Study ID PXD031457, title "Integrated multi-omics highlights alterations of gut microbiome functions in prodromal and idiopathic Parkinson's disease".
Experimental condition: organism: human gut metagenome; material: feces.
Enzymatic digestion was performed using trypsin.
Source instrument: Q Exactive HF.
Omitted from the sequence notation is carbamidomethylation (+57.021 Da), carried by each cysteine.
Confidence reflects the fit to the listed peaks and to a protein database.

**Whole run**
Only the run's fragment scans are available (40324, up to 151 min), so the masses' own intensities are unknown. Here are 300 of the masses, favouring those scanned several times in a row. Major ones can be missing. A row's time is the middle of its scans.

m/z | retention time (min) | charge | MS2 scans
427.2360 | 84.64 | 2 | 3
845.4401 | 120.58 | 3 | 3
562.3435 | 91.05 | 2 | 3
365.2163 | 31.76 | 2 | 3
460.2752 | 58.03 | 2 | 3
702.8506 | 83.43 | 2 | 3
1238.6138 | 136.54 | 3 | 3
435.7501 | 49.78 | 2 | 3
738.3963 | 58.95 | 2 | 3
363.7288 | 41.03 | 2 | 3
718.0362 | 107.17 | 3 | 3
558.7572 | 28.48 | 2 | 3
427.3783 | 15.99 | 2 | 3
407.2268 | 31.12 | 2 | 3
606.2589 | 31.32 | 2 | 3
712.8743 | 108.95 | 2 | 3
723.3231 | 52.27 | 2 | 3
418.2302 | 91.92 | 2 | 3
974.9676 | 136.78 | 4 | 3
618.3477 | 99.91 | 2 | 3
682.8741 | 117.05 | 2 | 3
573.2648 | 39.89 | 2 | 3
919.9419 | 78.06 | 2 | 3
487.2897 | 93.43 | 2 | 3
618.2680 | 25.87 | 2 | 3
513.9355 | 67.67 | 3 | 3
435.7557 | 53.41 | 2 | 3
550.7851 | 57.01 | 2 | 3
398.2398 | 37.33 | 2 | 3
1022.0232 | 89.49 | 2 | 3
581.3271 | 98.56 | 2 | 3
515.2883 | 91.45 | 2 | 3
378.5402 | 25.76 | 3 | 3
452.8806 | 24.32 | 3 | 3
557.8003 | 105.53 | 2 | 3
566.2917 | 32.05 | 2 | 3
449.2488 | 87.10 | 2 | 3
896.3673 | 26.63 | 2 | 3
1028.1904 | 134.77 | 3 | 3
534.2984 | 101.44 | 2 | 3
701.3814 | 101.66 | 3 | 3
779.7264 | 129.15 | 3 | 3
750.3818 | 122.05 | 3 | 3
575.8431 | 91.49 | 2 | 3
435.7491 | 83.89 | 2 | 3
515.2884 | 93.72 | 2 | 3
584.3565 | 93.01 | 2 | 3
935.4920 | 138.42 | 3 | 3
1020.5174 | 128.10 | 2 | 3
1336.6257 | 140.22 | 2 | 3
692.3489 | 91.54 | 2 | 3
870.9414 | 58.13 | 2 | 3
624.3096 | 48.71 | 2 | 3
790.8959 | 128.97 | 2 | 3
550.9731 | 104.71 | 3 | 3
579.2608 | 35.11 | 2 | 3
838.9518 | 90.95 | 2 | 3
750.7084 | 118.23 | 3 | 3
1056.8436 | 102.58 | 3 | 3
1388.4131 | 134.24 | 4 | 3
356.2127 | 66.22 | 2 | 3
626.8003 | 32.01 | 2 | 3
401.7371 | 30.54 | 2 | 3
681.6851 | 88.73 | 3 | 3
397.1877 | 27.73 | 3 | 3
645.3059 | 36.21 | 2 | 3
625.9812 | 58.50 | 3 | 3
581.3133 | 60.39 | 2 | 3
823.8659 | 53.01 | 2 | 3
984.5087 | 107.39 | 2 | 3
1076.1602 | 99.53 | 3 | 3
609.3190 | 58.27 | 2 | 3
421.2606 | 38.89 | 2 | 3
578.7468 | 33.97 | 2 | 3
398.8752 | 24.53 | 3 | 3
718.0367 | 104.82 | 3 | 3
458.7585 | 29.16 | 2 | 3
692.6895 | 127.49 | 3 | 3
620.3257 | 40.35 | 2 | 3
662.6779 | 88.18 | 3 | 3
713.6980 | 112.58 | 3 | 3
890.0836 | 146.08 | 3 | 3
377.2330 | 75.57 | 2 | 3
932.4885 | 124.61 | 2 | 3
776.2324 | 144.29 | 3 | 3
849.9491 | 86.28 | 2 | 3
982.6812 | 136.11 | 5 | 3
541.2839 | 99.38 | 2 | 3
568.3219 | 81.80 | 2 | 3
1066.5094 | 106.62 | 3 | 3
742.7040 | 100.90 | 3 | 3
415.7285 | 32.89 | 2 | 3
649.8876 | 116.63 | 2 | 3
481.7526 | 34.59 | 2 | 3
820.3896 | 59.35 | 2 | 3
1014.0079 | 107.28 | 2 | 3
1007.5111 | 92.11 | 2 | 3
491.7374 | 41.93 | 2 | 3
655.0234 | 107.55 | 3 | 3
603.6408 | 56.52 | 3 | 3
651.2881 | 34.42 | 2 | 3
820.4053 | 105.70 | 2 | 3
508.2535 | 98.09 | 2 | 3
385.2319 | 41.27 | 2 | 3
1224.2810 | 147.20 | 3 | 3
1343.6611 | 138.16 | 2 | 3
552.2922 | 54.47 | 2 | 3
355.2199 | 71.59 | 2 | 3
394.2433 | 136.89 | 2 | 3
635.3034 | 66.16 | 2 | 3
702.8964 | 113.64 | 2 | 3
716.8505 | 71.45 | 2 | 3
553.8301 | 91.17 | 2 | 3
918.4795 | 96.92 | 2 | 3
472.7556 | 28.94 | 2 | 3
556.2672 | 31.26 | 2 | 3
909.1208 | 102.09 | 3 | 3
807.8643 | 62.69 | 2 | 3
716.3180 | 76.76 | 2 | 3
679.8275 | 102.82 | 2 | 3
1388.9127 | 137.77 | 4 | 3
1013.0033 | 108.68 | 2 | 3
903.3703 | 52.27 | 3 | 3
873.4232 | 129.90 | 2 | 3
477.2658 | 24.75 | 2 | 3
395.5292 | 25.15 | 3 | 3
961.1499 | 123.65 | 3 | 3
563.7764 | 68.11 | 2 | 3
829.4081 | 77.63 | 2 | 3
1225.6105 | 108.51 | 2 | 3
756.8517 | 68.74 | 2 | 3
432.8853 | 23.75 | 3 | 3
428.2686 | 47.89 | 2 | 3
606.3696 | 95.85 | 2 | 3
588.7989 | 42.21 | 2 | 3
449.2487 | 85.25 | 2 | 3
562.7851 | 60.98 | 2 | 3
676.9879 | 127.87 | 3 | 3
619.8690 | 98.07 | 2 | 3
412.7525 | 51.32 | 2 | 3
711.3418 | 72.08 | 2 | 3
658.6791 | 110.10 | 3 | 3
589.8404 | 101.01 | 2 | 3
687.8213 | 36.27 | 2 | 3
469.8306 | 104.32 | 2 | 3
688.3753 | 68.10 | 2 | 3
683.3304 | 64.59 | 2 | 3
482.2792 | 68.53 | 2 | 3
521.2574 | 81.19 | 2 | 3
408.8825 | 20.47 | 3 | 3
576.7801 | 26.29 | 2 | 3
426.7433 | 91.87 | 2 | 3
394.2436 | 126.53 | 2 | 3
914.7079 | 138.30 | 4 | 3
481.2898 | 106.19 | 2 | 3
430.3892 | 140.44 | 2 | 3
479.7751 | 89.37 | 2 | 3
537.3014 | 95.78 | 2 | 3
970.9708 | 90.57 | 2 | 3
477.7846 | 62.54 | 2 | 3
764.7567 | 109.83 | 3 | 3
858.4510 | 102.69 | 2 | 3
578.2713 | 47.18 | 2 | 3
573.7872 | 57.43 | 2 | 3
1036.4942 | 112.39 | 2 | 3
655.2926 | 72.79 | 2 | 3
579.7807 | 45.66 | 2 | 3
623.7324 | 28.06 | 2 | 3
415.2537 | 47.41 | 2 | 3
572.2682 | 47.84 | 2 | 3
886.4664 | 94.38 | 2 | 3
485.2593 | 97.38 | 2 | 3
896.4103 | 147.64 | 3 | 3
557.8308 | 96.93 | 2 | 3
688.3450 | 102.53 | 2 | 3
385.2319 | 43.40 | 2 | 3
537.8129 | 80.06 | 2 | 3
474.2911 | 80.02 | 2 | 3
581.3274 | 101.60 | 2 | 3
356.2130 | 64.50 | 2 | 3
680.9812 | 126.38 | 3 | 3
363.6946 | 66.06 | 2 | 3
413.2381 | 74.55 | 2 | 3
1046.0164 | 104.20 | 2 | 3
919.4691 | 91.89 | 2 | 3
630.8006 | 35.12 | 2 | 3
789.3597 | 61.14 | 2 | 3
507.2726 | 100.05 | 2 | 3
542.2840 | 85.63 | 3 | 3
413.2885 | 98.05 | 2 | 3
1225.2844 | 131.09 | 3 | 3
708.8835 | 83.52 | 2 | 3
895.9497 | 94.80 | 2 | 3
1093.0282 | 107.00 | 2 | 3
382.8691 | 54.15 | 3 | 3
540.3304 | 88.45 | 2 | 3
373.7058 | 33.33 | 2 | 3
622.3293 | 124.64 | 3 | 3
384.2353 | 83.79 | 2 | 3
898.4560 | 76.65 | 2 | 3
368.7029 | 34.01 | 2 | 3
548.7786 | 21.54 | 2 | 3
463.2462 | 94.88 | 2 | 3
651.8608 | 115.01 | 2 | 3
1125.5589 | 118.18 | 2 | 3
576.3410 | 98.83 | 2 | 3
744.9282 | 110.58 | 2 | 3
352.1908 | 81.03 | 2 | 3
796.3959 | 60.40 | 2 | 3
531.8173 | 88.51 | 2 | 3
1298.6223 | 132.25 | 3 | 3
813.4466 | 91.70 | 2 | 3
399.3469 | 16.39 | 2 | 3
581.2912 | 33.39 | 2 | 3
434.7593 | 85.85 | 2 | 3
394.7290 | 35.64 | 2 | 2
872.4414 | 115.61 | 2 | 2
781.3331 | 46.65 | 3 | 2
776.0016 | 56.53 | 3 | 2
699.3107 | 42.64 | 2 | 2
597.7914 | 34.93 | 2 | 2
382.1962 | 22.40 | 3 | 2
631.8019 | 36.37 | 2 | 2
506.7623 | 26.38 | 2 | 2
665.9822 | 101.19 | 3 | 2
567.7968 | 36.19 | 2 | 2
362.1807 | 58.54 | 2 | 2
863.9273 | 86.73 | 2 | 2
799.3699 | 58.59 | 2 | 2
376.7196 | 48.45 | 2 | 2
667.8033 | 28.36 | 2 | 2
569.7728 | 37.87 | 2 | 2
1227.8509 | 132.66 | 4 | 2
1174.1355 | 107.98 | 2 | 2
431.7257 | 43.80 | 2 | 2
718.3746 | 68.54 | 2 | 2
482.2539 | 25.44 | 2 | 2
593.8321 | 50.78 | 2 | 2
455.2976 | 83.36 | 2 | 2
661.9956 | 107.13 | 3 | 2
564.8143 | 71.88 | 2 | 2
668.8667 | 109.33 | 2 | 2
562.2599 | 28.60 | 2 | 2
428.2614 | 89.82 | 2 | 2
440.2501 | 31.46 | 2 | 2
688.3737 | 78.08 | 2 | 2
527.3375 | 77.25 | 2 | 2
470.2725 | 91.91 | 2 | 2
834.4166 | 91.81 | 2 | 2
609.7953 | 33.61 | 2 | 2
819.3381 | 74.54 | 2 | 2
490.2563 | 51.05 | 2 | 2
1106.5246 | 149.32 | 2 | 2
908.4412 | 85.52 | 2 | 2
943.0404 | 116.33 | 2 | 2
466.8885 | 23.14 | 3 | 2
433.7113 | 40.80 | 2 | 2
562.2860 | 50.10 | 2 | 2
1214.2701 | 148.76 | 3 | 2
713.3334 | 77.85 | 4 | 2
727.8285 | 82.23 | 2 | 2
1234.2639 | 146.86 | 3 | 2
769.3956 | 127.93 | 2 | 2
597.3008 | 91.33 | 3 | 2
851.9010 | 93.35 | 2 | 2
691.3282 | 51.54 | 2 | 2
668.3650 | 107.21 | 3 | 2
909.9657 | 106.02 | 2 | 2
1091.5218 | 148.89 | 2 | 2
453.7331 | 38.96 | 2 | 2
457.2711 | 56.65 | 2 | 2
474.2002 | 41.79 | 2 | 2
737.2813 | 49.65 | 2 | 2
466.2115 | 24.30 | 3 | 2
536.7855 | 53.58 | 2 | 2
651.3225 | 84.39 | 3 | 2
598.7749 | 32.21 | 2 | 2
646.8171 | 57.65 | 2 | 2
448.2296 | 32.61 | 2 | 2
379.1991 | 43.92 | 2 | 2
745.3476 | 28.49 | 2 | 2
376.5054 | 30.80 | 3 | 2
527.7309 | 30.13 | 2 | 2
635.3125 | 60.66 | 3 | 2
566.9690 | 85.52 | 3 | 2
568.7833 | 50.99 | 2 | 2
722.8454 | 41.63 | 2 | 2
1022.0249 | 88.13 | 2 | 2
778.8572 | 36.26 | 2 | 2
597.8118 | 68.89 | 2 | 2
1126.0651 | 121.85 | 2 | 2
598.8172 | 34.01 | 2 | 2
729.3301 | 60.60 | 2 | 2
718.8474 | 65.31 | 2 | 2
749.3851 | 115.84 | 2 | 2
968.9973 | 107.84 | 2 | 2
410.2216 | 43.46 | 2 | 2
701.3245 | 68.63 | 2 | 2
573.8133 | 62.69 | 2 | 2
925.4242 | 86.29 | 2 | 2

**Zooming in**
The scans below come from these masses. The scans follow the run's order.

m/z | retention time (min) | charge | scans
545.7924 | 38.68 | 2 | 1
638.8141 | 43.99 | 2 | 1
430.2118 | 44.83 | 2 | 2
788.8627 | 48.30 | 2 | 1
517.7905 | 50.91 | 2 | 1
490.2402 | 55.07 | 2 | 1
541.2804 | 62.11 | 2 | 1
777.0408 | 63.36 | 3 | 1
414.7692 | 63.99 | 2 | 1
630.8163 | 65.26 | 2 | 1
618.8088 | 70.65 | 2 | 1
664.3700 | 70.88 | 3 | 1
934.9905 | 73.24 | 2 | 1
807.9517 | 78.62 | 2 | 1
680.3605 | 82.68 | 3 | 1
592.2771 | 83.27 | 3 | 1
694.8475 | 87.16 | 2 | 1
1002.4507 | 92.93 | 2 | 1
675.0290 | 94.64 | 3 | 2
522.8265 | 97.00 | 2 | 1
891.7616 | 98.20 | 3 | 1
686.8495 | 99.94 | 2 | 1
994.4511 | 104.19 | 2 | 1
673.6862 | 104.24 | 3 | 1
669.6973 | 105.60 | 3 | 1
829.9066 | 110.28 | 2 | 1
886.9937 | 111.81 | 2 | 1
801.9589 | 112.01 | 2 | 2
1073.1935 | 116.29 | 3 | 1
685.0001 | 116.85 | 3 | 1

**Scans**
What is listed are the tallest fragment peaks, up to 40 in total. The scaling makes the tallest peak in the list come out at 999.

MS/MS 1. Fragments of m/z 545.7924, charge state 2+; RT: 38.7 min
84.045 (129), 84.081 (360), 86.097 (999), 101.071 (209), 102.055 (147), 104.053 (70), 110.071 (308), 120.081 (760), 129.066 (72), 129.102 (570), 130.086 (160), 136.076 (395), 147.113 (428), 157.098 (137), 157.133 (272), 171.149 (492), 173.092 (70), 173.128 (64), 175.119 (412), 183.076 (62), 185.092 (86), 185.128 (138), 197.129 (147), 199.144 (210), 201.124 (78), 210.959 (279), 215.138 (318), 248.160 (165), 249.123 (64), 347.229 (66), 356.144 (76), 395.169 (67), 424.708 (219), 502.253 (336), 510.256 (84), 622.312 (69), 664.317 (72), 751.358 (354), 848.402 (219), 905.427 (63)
Call: unassigned

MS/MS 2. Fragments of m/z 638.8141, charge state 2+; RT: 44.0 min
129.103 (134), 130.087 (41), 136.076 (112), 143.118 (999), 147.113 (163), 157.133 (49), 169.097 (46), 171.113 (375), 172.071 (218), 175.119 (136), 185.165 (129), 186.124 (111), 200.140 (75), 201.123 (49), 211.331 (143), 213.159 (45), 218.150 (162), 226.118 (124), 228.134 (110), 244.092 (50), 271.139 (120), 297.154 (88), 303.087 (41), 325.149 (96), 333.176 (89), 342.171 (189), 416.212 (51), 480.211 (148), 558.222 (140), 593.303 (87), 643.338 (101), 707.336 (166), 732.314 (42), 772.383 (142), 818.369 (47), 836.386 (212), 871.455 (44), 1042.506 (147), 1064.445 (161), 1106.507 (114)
Call: AVGNVENIM[+15.9949]DAK
Estimated confidence: 99%
Other candidates: n/a
Ion assignments:
129.10	y1-18
130.09	y1-17
143.12	a2
147.11	y1
171.11	b2
172.07	int GN
200.14	a3
201.12	y2-17
218.15	y2
228.13	b3
244.09	int EN
271.14	int VGN
325.15	b4-17
333.18	y3
342.17	b4
416.21	y4-64
480.21	y4
593.30	y5
643.34	y6-64
707.34	y6
772.38	y7-64
818.37	y7-18
836.39	y7
871.46	y8-64
1042.51	y10-64
1106.51	y10

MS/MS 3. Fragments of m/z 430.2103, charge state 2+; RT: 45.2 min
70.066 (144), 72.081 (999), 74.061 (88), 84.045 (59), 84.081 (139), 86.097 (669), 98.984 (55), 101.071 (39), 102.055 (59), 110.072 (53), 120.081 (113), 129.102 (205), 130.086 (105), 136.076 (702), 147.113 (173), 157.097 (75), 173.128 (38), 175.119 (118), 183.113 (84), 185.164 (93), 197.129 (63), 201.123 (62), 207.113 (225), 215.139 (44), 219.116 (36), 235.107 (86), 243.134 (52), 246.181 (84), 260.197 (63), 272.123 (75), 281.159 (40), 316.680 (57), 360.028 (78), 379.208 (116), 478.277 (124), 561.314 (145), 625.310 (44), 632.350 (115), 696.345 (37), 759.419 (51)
Call: YAM[+15.9949]VGFR
Estimated confidence: 95%
Other candidates: n/a
Ion assignments:
72.08	imm. V
120.08	imm. F
129.10	int VG-28
136.08	imm. Y
157.10	int VG
175.12	y1
207.11	a2
235.11	b2
379.21	y3
478.28	y4
561.31	y5-64
625.31	y5
632.35	y6-64
696.35	y6

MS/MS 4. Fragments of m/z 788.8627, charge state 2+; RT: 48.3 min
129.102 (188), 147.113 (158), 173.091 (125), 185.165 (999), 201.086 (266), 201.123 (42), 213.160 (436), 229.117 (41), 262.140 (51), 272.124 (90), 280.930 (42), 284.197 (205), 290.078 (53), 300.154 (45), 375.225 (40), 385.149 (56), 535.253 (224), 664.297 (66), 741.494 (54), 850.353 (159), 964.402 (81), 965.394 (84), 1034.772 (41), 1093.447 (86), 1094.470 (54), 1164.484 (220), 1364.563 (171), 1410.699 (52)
Call: VIAEAENGEECLDK
Estimated confidence: 99%
Other candidates: n/a
Ion assignments:
129.10	y1-18
147.11	y1
173.09	int AE-28
185.17	a2
201.09	int AE
201.12	int LD-28
213.16	b2
229.12	int LD
262.14	y2
272.12	int AEA
284.20	b3
290.08	int EC
375.23	y3
535.25	y4
664.30	y5
850.35	y7
964.40	y8
965.39	y8 isotope
1093.45	y9
1164.48	y10
1364.56	y12

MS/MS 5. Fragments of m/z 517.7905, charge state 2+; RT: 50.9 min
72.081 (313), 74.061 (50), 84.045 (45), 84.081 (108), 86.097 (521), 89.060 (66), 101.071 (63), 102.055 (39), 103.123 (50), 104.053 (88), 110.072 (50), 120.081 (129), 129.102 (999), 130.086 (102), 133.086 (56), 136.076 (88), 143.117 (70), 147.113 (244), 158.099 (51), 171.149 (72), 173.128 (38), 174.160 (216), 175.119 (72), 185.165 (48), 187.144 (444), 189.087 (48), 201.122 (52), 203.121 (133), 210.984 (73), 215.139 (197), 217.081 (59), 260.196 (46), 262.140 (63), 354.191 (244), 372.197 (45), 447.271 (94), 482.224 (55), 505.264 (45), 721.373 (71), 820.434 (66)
Call: TLVSASTLDK
Estimated confidence: 85%
Other candidates: something unlisted (15%)
Ion assignments:
72.08	imm. V
74.06	a1
84.08	imm. K-17
86.10	imm. L/I
129.10	y1-18
130.09	y1-17
147.11	y1
187.14	a2
215.14	b2
262.14	y2
721.37	y7
820.43	y8

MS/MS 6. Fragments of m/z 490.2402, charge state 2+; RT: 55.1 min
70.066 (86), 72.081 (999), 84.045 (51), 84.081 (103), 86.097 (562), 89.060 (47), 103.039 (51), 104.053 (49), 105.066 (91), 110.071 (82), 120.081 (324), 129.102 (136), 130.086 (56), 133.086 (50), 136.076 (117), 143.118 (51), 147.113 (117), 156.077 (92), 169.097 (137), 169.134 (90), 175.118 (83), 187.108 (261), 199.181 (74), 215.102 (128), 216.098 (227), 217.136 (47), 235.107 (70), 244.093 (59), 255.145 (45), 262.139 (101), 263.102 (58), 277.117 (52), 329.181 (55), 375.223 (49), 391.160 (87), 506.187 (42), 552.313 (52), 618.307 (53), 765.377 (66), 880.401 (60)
Call: unidentified

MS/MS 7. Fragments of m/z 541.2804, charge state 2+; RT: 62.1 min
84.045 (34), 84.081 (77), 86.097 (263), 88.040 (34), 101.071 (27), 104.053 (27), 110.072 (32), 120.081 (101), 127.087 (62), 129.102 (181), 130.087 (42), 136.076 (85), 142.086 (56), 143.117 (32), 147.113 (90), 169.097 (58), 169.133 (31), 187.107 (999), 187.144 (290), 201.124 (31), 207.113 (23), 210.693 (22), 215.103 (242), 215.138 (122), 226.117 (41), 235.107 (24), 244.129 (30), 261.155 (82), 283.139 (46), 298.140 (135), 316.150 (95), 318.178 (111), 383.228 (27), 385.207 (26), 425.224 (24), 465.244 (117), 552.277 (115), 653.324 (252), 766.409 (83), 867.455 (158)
Call: DVTLTSFGNK
Estimated confidence: 99%
Other candidates: n/a
Ion assignments:
84.08	imm. K-17
86.10	imm. L/I
88.04	a1
120.08	imm. F
129.10	y1-18
130.09	y1-17
147.11	y1
187.11	a2
187.14	int TL-28
201.12	int VT
207.11	int SF-28
215.10	b2
215.14	int TL
235.11	int SF
244.13	y2-17
261.16	y2
298.14	b3-18
316.15	b3
318.18	y3
425.22	y8-18(2+)
465.24	y4
552.28	y5
653.32	y6
766.41	y7
867.46	y8

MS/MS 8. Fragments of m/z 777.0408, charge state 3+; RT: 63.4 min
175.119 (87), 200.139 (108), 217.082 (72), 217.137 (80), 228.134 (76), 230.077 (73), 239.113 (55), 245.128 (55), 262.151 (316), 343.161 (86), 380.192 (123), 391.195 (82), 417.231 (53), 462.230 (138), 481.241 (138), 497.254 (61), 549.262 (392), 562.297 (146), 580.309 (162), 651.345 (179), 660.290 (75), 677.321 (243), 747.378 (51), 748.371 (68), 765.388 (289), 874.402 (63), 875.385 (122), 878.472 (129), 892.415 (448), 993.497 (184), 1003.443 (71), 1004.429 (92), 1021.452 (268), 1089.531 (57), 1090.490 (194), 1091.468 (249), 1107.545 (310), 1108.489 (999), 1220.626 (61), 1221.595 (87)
Call: TMKNCVTGESSASKVSANVDSR with an M+1 precursor
Estimated confidence: 75%
Other candidates: something unlisted (25%)
Ion assignments:
175.12	y1
217.08	int ES
245.13	y2-17
262.15	y2
677.32	b13(2+)
747.38	y15(2+)
748.37	y7
874.40	b8-18
875.39	b8-17
892.42	b8
1003.44	b9-18
1004.43	b9-17
1021.45	b9
1090.49	b10-18
1091.47	b10-17
1108.49	b10
1220.63	y12

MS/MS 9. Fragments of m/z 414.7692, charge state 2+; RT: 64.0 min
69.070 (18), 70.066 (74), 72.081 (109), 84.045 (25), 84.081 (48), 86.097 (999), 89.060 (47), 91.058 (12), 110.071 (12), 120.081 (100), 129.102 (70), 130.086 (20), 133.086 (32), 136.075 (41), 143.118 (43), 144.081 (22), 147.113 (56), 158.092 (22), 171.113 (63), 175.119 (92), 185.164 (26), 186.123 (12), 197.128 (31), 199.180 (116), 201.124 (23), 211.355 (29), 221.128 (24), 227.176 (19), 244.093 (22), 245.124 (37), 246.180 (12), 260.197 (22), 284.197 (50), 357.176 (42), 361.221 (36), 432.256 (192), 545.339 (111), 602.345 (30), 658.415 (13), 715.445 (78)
Call: LGIIAVSR
Estimated confidence: 50%
Other candidates: LGLIAVSR (50%)
These differ only by I and L, which have the same mass.
Ion assignments (top candidate):
72.08	imm. V
86.10	imm. L/I
143.12	a2
158.09	y1-17
171.11	b2
175.12	y1
199.18	int II-28
227.18	int II
245.12	y2-17
284.20	b3
361.22	y3
432.26	y4
545.34	y5
715.45	y7

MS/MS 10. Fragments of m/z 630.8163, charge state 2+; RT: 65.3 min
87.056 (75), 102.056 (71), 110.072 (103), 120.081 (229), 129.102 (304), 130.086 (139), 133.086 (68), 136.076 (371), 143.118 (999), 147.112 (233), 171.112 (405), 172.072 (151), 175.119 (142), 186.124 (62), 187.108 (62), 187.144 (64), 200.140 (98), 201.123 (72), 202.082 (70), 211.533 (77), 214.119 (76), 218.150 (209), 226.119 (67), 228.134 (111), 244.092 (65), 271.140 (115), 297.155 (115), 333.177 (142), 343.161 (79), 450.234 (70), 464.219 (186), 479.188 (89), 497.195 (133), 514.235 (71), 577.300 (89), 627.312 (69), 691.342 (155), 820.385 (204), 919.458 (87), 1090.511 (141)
Compared with scan 2, this peptide measures about 16.00 Da lighter. Recurring here: scan 2's b2, b3, y1, y2 and y3. Moved by the same mass: scan 2's y4 to 464.22, y5 to 577.30, y6 to 691.34, y7 to 820.39, y10 to 1090.51.
Call: AVGNVENIMDAK
Estimated confidence: 99%
Other candidates: n/a
Ion assignments:
87.06	imm. N
102.06	imm. E
129.10	y1-18
130.09	y1-17
143.12	a2
147.11	y1
171.11	b2
172.07	int GN
186.12	int NV-28
200.14	a3
201.12	y2-17
214.12	int NV
218.15	y2
228.13	b3
244.09	int EN
271.14	int VGN
333.18	y3
343.16	int NVE
464.22	y4
577.30	y5
691.34	y6
820.39	y7
919.46	y8
1090.51	y10

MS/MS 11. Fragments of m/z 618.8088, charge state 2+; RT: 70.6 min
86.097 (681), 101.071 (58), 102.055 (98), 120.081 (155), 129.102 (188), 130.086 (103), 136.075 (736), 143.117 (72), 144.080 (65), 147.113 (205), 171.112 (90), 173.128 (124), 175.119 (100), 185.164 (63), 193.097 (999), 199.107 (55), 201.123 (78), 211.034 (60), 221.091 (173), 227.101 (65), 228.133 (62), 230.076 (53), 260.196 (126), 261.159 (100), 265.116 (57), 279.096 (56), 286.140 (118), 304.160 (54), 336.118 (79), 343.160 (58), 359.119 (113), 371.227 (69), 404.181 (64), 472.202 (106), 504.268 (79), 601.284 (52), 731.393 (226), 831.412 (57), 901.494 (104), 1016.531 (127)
Call: GYDGLINDEIK
Estimated confidence: 99%
Other candidates: n/a
Ion assignments:
86.10	imm. L/I
102.06	imm. E
129.10	y1-18
130.09	y1-17
136.08	imm. Y
143.12	int GL-28
147.11	y1
171.11	int GL
193.10	a2
221.09	b2
228.13	int IN
230.08	int ND
260.20	y2
279.10	int YD
286.14	int DGL
336.12	b3
343.16	int IND
359.12	int NDE
371.23	y3-18
472.20	int INDE
504.27	y4
731.39	y6
901.49	y8
1016.53	y9

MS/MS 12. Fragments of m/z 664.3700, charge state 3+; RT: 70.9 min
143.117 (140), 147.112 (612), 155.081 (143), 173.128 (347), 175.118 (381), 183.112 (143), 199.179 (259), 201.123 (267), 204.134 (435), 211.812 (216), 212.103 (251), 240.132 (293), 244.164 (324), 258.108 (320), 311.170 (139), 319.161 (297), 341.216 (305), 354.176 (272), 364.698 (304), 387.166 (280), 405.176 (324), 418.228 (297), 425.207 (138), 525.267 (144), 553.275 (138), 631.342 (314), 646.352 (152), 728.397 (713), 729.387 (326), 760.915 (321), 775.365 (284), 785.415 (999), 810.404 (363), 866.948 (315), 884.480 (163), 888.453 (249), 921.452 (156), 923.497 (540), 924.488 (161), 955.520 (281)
Call: EKPQQAQIIAVGPGGVVDGK
Estimated confidence: 99%
Other candidates: n/a
Ion assignments:
147.11	y1
155.08	int GP
204.13	y2
212.10	int GPG
240.13	b2-18
311.17	int VGPG
319.16	y3
341.22	int IAVG
354.18	int PQQ
364.70	y8(2+)
418.23	y4
425.21	int PQQA
525.27	int PGGVVD
553.28	int PQQAQ
631.34	y7
728.40	y8
729.39	b15-17(2+)
785.42	y9
810.40	b7
884.48	y10
923.50	b8
924.49	b8 isotope
955.52	y11

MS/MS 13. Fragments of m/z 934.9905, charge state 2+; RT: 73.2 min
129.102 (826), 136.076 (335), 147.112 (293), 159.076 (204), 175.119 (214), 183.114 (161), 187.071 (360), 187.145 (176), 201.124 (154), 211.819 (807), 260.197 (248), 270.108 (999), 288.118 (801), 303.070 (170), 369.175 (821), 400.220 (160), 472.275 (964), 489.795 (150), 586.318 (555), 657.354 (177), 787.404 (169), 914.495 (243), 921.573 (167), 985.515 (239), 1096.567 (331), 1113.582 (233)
Call: GETVVNGVQAGSLANPDLK
Estimated confidence: 99%
Other candidates: n/a
Ion assignments:
129.10	y1-18
147.11	y1
159.08	a2
183.11	int TV-18
187.07	b2
201.12	int TV
260.20	y2
270.11	b3-18
288.12	b3
369.18	b4-18
472.28	y4
586.32	y5
657.35	y6
914.50	y9
1096.57	y11-17
1113.58	y11

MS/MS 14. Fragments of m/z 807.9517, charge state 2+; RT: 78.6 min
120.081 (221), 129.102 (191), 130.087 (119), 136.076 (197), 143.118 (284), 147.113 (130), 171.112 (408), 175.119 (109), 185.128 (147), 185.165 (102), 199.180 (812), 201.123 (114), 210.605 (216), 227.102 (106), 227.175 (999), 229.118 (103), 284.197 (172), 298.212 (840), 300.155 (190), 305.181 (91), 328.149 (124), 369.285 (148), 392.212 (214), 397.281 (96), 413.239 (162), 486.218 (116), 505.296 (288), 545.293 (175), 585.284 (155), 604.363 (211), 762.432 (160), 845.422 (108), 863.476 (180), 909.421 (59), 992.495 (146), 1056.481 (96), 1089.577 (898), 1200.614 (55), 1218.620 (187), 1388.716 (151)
Call: IIAVEPETSAVLSTGK
Estimated confidence: 99%
Other candidates: n/a
Ion assignments:
129.10	y1-18
130.09	y1-17
143.12	int AV-28
147.11	y1
171.11	int AV
185.13	int IA
199.18	a2
201.12	int LS
227.10	int EP
227.18	b2
229.12	int VE
284.20	int IAV
298.21	b3
300.16	int AVE
305.18	y3
328.15	int PET
369.29	a4
392.21	y4
397.28	b4
413.24	int IAVE
486.22	int PETSA
505.30	y5
545.29	y11(2+)
585.28	int PETSAV
604.36	y6
762.43	y8
863.48	y9
1089.58	y11
1200.61	y12-18
1218.62	y12
1388.72	y14

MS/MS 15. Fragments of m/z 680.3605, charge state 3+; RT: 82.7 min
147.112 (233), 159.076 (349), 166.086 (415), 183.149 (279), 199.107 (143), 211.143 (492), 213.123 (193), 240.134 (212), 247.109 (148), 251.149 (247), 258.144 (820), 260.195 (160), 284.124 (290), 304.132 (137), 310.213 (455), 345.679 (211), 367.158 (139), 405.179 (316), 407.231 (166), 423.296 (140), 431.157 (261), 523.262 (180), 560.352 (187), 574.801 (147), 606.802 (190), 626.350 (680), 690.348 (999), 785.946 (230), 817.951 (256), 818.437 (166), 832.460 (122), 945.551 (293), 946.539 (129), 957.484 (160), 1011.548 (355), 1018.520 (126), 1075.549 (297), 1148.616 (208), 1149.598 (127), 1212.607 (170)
Call: TGVM[+15.9949]PLVLHGGTGIPADM[+15.9949]IK
Estimated confidence: 99%
Other candidates: n/a
Ion assignments:
147.11	y1
159.08	b2
183.15	int PL-28
211.14	int PL
240.13	b3-18
247.11	int VM[+15.9949]
251.15	int LH
258.14	b3
260.20	y2
284.12	int PAD
304.13	int GVM[+15.9949]
310.21	int PLV
345.68	y6(2+)
405.18	b4
407.23	y3
423.30	int PLVL
431.16	int PADM[+15.9949]
560.35	int PLVLH
574.80	y12-64(2+)
606.80	y12(2+)
626.35	y6-64
690.35	y6
785.95	y16-64(2+)
817.95	y16(2+)
1011.55	y11-64
1018.52	y10
1075.55	y11
1148.62	y12-64
1212.61	y12

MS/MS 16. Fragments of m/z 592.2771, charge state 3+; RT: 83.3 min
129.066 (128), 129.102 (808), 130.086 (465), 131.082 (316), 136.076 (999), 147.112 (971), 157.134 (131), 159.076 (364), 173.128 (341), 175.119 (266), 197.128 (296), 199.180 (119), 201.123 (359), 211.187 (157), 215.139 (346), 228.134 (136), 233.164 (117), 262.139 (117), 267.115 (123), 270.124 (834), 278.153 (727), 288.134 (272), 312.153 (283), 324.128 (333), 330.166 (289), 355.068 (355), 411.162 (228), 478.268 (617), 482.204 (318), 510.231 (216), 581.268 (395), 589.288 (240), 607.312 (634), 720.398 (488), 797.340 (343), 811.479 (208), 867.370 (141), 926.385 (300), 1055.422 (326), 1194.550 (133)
Call: ASGEHVTDEEIESLMK
Estimated confidence: 99%
Other candidates: n/a
Ion assignments:
129.10	y1-18
130.09	y1-17
131.08	a2
147.11	y1
159.08	b2
173.13	int VT-28
201.12	int VT
278.15	y2
312.15	int IES-18
324.13	int GEH
330.17	int IES
411.16	int SGEH
478.27	y4
482.20	b5
581.27	b6
607.31	y5
720.40	y6
797.34	b8
926.39	b9
1055.42	b10
1194.55	y10

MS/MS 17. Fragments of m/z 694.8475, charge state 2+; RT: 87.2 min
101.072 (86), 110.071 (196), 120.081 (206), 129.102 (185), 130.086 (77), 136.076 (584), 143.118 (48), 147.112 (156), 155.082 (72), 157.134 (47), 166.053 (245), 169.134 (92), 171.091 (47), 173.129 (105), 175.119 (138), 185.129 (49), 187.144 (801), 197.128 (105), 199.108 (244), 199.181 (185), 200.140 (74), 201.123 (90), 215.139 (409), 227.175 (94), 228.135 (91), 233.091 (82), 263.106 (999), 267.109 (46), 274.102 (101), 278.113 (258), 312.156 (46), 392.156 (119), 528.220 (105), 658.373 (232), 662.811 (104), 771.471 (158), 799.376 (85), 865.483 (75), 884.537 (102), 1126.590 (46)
Call: TIIASLHEFNPM[+15.9949]
Estimated confidence: 75%
Other candidates: something unlisted (25%)
Ion assignments:
110.07	imm. H
120.08	imm. F
157.13	int IA-28
166.05	y1
173.13	int SL-28
185.13	int IA
187.14	a2
197.13	b2-18
199.11	y2-64
199.18	int II-28
201.12	int SL
215.14	b2
227.18	int II
263.11	y2
267.11	int HE
528.22	int HEFN
865.48	b8
1126.59	b10

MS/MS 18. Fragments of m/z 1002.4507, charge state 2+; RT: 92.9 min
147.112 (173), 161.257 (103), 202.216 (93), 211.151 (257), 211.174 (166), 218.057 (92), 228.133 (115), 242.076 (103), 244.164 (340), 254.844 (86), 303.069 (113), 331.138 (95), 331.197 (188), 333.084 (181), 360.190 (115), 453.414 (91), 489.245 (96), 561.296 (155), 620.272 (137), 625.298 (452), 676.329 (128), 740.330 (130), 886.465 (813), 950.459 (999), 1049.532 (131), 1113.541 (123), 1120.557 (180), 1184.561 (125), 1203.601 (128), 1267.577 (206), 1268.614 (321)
Call: LNDCGIM[+15.9949]AYPLDFM[+15.9949]SPK
Estimated confidence: 99%
Other candidates: n/a
Ion assignments:
147.11	y1
218.06	int CG
228.13	b2
244.16	y2
331.14	int CGI
331.20	y3
333.08	int DCG
561.30	y5-64
620.27	int PLDFM[+15.9949]
625.30	y5
676.33	y6-64
740.33	y6
886.47	y8-64
950.46	y8
1049.53	y9-64
1120.56	y10-64
1184.56	y10

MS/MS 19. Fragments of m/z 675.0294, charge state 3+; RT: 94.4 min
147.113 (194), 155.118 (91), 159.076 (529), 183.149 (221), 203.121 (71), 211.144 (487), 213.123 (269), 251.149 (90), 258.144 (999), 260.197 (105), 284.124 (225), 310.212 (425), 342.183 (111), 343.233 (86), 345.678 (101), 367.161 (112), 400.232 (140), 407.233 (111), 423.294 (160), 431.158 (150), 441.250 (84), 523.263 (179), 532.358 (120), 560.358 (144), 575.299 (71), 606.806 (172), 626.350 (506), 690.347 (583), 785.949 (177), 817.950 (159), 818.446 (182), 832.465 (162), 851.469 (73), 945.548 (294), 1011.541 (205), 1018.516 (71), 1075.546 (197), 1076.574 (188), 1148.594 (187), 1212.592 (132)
Compared with scan 15, this peptide measures about 15.99 Da lighter. Shared peaks include scan 15's y2, y3, y6, y6(2+), y10, y11, y12(2+) and y16(2+).
Call: TGVMPLVLHGGTGIPADM[+15.9949]IK
Estimated confidence: 99%
Other candidates: n/a
Ion assignments:
147.11	y1
159.08	b2
258.14	b3
260.20	y2
284.12	int PAD
310.21	int PLV
342.18	int MPL
343.23	y3-64
345.68	y6(2+)
407.23	y3
423.29	int PLVL
431.16	int PADM[+15.9949]
441.25	int VMPL
560.36	int PLVLH
606.81	y12(2+)
626.35	y6-64
690.35	y6
785.95	y16-64(2+)
817.95	y16(2+)
818.45	y16(2+) isotope
1011.54	y11-64
1018.52	y10
1075.55	y11
1148.59	y12-64

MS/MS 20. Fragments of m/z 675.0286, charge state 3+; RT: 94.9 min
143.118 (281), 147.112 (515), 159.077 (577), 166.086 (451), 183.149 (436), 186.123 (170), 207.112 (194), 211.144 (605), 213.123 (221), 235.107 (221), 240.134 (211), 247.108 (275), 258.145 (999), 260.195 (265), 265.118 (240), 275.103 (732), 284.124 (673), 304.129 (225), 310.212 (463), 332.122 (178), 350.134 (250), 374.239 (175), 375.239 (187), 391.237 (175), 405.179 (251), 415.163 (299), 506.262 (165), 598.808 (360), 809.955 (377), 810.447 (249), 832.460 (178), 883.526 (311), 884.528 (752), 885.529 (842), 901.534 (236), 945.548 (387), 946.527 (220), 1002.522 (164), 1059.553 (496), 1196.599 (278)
Same precursor as scan 19. A modification may sit on another residue here, which would move the fragments between the two sites. The peaks in common include that scan's b2, b3, y1 and y2.
Call: TGVM[+15.9949]PLVLHGGTGIPADMIK
Estimated confidence: 99%
Other candidates: n/a
Ion assignments:
147.11	y1
159.08	b2
240.13	b3-18
258.15	b3
260.20	y2
284.12	int PAD
304.13	int GVM[+15.9949]
310.21	int PLV
391.24	y3
405.18	b4
415.16	int PADM
506.26	y4
598.81	y12(2+)
809.96	y16(2+)
810.45	y16(2+) isotope
946.53	b9-18
1002.52	y10
1059.55	y11
1196.60	y12

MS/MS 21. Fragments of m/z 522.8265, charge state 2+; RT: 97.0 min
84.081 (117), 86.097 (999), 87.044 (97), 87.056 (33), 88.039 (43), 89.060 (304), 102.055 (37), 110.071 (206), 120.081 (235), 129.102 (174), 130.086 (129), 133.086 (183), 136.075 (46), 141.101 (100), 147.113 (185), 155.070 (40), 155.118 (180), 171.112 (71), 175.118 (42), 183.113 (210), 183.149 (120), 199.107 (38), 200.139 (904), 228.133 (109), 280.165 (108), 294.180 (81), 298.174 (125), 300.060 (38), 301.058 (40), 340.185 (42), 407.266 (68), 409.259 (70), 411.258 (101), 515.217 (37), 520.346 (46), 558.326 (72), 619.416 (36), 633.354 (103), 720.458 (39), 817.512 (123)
Call: NIPTVLFIK
Estimated confidence: 99%
Other candidates: n/a
Ion assignments:
84.08	imm. K-17
86.10	imm. L/I
87.06	a1
120.08	imm. F
129.10	y1-18
130.09	y1-17
147.11	y1
171.11	int PT-28
199.11	int PT
200.14	a2
228.13	b2
280.17	int PTV-18
298.17	int PTV
407.27	y3
409.26	y7(2+)
411.26	int IPTV
520.35	y4
558.33	int PTVLF
619.42	y5
720.46	y6
817.51	y7

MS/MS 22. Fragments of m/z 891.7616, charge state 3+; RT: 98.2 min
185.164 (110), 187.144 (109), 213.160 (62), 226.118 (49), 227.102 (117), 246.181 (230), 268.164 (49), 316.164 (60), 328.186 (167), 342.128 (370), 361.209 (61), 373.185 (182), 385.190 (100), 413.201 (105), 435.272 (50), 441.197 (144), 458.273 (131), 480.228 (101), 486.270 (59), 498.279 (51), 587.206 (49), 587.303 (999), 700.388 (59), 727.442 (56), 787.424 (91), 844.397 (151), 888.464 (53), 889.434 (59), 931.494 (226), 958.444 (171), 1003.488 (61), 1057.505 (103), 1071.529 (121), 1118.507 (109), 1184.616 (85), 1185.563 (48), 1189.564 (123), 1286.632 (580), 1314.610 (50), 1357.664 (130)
Call: GLPAFGIYGHDVQEADDTSIPEDVK
Estimated confidence: 90%
Other candidates: n/a
Ion assignments:
246.18	y2
268.16	b3
316.16	int PAF
342.13	int PED
361.21	y3
373.19	int PAFG
441.20	int PEDV
458.27	a5
486.27	b5
587.30	y5
700.39	y6
787.42	y7
888.46	y8
1003.49	y9
1118.51	y10
1189.56	y11

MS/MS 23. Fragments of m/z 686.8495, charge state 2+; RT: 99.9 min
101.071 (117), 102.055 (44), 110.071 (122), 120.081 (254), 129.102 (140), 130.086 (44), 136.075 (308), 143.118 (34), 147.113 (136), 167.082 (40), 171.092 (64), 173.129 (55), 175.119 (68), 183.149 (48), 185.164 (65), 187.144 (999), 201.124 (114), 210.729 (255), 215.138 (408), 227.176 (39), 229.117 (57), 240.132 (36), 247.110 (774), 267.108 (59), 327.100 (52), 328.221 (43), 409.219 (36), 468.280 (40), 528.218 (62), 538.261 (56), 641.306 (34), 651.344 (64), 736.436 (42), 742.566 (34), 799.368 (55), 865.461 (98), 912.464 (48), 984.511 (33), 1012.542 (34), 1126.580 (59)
Call: TIIASLHEFNPM
Estimated confidence: 99%
Other candidates: n/a
Ion assignments:
102.06	imm. E
110.07	imm. H
120.08	imm. F
173.13	int SL-28
187.14	a2
201.12	int SL
215.14	b2
227.18	int II
247.11	y2
267.11	int HE
328.22	b3
409.22	int ASLH
468.28	b5-18
528.22	int HEFN
736.44	b7
1012.54	b9
1126.58	b10

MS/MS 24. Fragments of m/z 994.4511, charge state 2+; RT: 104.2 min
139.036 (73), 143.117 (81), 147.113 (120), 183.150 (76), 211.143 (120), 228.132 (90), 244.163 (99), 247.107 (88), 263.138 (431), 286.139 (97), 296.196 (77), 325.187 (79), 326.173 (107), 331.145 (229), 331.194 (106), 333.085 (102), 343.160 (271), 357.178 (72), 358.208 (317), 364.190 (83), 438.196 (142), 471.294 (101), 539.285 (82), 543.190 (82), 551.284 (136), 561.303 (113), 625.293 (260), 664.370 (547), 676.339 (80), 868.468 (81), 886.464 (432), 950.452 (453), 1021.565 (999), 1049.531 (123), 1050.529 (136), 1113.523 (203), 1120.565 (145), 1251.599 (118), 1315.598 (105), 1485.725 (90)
Relative to scan 18, the neutral mass is about 16.00 Da lighter. Recurring here: that scan's b2, y1, y2, y3, y5 and y8.
Call: LNDCGIMAYPLDFM[+15.9949]SPK
Estimated confidence: 99%
Other candidates: n/a
Ion assignments:
147.11	y1
228.13	b2
244.16	y2
326.17	int PLD
331.15	int CGI
331.19	y3
333.09	int DCG
343.16	b3
543.19	b5-17
561.30	y5-64
625.29	y5
886.46	y8-64
950.45	y8
1049.53	y9-64
1050.53	y9-64 isotope
1113.52	y9
1120.57	y10-64
1251.60	y11-64
1315.60	y11
1485.73	y13

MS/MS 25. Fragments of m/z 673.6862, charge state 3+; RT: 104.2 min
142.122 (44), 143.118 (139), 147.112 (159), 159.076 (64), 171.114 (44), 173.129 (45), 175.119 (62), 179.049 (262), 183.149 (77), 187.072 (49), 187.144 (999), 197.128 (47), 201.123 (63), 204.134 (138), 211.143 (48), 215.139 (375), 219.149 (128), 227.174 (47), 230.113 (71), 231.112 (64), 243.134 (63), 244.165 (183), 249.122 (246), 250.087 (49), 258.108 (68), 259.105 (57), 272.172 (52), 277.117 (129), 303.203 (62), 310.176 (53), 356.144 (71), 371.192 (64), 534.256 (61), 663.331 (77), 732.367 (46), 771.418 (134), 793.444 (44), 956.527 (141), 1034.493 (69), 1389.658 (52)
Call: unassigned

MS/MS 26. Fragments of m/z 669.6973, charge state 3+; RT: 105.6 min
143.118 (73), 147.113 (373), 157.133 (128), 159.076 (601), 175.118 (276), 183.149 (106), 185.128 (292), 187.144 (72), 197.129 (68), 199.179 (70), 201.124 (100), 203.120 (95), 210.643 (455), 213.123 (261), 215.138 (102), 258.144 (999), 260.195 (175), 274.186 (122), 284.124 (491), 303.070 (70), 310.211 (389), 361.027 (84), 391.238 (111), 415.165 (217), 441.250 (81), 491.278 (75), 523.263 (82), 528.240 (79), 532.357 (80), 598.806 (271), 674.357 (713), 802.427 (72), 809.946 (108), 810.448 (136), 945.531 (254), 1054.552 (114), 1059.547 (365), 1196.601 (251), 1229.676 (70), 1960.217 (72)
Against scan 20, this peptide measures about 15.99 Da lighter. Shared peaks include scan 20's b3, y1, y2, y3, y11, y12, y12(2+) and y16(2+).
Call: TGVMPLVLHGGTGIPADMIK
Estimated confidence: 99%
Other candidates: n/a
Ion assignments:
147.11	y1
159.08	b2
258.14	b3
260.20	y2
284.12	int PAD
310.21	int PLV
391.24	y3
415.17	int PADM
441.25	int VMPL
528.24	int PADMI
598.81	y12(2+)
674.36	y6
809.95	y16(2+)
810.45	y16(2+) isotope
1059.55	y11
1196.60	y12

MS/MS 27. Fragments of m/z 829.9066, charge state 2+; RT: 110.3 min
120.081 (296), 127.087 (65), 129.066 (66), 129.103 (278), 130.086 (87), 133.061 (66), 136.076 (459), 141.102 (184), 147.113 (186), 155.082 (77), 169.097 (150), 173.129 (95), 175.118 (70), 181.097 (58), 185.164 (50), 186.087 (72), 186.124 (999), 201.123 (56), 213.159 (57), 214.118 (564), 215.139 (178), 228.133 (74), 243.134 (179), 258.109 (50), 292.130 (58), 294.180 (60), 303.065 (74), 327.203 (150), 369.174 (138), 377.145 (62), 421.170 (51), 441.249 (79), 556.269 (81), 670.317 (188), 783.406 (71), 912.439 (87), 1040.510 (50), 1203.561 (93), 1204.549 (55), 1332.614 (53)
Call: NVLEYQEINDFFK
Estimated confidence: 99%
Other candidates: n/a
Ion assignments:
120.08	imm. F
129.10	y1-18
130.09	y1-17
136.08	imm. Y
147.11	y1
185.16	int VL-28
186.12	a2
213.16	int VL
214.12	b2
215.14	int LE-28
228.13	int IN
243.13	int LE
258.11	int QE
292.13	int YQ
294.18	y2
327.20	b3
377.15	int NDF
421.17	int EYQ
441.25	y3
556.27	y4
670.32	y5
783.41	y6
912.44	y7
1040.51	y8
1203.56	y9
1204.55	y9 isotope
1332.61	y10

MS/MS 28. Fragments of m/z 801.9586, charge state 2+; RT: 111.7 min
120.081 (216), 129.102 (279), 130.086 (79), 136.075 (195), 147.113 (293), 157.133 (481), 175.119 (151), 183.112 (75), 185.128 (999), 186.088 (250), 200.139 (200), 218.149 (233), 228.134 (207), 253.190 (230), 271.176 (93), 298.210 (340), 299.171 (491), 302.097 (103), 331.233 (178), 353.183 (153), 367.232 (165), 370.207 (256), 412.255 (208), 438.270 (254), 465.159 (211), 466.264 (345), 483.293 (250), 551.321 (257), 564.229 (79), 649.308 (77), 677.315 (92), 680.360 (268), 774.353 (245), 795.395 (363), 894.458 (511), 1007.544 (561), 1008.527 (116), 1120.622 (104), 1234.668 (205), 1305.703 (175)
Call: IAIANILVDEGYIAK
Estimated confidence: 99%
Other candidates: n/a
Ion assignments:
129.10	y1-18
130.09	y1-17
136.08	imm. Y
147.11	y1
157.13	a2
185.13	b2
186.09	int AN
200.14	y2-18
218.15	y2
228.13	int NI
298.21	b3
299.17	int IAN
302.10	int DEG
331.23	y3
370.21	int AIAN
412.26	int IANI
465.16	int DEGY
466.26	b5-17
483.29	b5
551.32	y5
680.36	y6
795.40	y7
894.46	y8
1007.54	y9
1120.62	y10
1234.67	y11
1305.70	y12

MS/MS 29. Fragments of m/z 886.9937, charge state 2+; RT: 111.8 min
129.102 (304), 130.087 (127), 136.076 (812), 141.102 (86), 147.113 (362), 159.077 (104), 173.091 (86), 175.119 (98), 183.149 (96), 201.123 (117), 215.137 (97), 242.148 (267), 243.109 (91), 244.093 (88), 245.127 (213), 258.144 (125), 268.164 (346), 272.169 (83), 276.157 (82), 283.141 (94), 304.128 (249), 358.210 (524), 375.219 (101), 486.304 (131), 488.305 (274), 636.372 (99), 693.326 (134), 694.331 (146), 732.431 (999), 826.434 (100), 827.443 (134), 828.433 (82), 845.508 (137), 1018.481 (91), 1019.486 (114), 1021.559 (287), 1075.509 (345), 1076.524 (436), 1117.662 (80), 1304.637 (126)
Call: ATIQNEGTLLPFLVEK
Estimated confidence: 90%
Other candidates: n/a
Ion assignments:
129.10	y1-18
130.09	y1-17
147.11	y1
173.09	b2
258.14	y2-18
268.16	b3-18
276.16	y2
358.21	int LPF
375.22	y3
488.31	y4
732.43	y6
845.51	y7

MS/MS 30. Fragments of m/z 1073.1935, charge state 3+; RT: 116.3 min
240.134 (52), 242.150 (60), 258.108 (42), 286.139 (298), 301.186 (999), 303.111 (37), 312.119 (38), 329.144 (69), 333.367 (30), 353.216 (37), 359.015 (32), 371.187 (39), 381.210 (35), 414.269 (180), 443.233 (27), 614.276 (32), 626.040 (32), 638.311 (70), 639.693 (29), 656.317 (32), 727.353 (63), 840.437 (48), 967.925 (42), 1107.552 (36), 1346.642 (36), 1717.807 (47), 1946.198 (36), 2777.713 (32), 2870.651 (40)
Call: EGVIQEALVETIGCTGMTHSAAM[+15.9949]ASEILPGK with an M+1 precursor
Estimated confidence: 45%
Other candidates: EGVIQEALVETIGCTGM[+15.9949]THSAAMASEILPGK with an M+1 precursor (35%); DGIIQEALVETIGCTGM[+15.9949]THSAAMASEILPGK with an M+1 precursor (10%)
Ion assignments (top candidate):
242.15	int IQ
258.11	int QE
286.14	b3
301.19	y3
329.14	int QEA
371.19	int IQE
381.21	b4-18
414.27	y4
638.31	b6-18
656.32	b6
727.35	b7
840.44	b8
967.93	y19(2+)
1717.81	y17

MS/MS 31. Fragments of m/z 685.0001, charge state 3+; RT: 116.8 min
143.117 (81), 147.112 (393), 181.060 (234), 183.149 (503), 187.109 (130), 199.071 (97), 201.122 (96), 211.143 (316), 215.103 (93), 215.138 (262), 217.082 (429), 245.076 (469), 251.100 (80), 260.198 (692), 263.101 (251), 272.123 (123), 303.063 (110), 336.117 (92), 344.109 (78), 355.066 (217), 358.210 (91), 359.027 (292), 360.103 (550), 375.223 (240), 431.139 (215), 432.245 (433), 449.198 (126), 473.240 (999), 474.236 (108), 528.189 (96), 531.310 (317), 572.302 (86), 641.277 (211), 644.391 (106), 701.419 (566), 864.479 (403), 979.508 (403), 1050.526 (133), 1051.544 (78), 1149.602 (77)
Call: DEDAPIFDVADYGLVGDLK with an M+1 precursor
Estimated confidence: 99%
Other candidates: n/a
Ion assignments:
147.11	y1
183.15	int PI-28
187.11	int DV-28
211.14	int PI
215.10	int DV
217.08	a2
245.08	b2
260.20	y2
263.10	int FD
272.12	int VGD
336.12	int DYG
358.21	int PIF
360.10	b3
375.22	y3
431.14	b4
432.25	y4
449.20	int VADY
473.24	int PIFD
474.24	int PIFD isotope
528.19	b5
531.31	y5
572.30	int PIFDV
641.28	b6
644.39	y6
701.42	y7
864.48	y8
979.51	y9
1149.60	y11

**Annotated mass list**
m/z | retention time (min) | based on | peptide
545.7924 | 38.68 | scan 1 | no label
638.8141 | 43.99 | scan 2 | AVGNVENIM[+15.9949]DAK
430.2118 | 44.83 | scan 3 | YAM[+15.9949]VGFR
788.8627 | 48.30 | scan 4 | VIAEAENGEECLDK
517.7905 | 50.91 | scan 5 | TLVSASTLDK
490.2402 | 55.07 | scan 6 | no label
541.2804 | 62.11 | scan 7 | DVTLTSFGNK
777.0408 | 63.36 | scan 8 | TMKNCVTGESSASKVSANVDSR with an M+1 precursor (uncertain)
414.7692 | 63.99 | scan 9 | LGIIAVSR (I or L uncertain)
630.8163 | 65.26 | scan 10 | AVGNVENIMDAK
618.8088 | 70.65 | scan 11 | GYDGLINDEIK
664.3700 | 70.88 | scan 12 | EKPQQAQIIAVGPGGVVDGK
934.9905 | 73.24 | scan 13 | GETVVNGVQAGSLANPDLK
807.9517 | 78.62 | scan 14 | IIAVEPETSAVLSTGK
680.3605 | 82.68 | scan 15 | TGVM[+15.9949]PLVLHGGTGIPADM[+15.9949]IK
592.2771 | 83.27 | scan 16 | ASGEHVTDEEIESLMK
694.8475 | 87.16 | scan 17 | TIIASLHEFNPM[+15.9949] (uncertain)
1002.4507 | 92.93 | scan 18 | LNDCGIM[+15.9949]AYPLDFM[+15.9949]SPK
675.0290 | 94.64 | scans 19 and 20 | TGVMPLVLHGGTGIPADM[+15.9949]IK
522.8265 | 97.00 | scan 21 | NIPTVLFIK
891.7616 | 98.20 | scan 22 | GLPAFGIYGHDVQEADDTSIPEDVK
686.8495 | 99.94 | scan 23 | TIIASLHEFNPM
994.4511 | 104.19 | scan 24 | LNDCGIMAYPLDFM[+15.9949]SPK
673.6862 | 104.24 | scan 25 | no label
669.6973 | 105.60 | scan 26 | TGVMPLVLHGGTGIPADMIK
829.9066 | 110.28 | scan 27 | NVLEYQEINDFFK
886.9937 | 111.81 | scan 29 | ATIQNEGTLLPFLVEK
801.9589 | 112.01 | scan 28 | IAIANILVDEGYIAK
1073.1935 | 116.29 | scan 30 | EGVIQEALVETIGCTGMTHSAAM[+15.9949]ASEILPGK with an M+1 precursor (only a guess)
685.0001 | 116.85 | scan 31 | DEDAPIFDVADYGLVGDLK with an M+1 precursor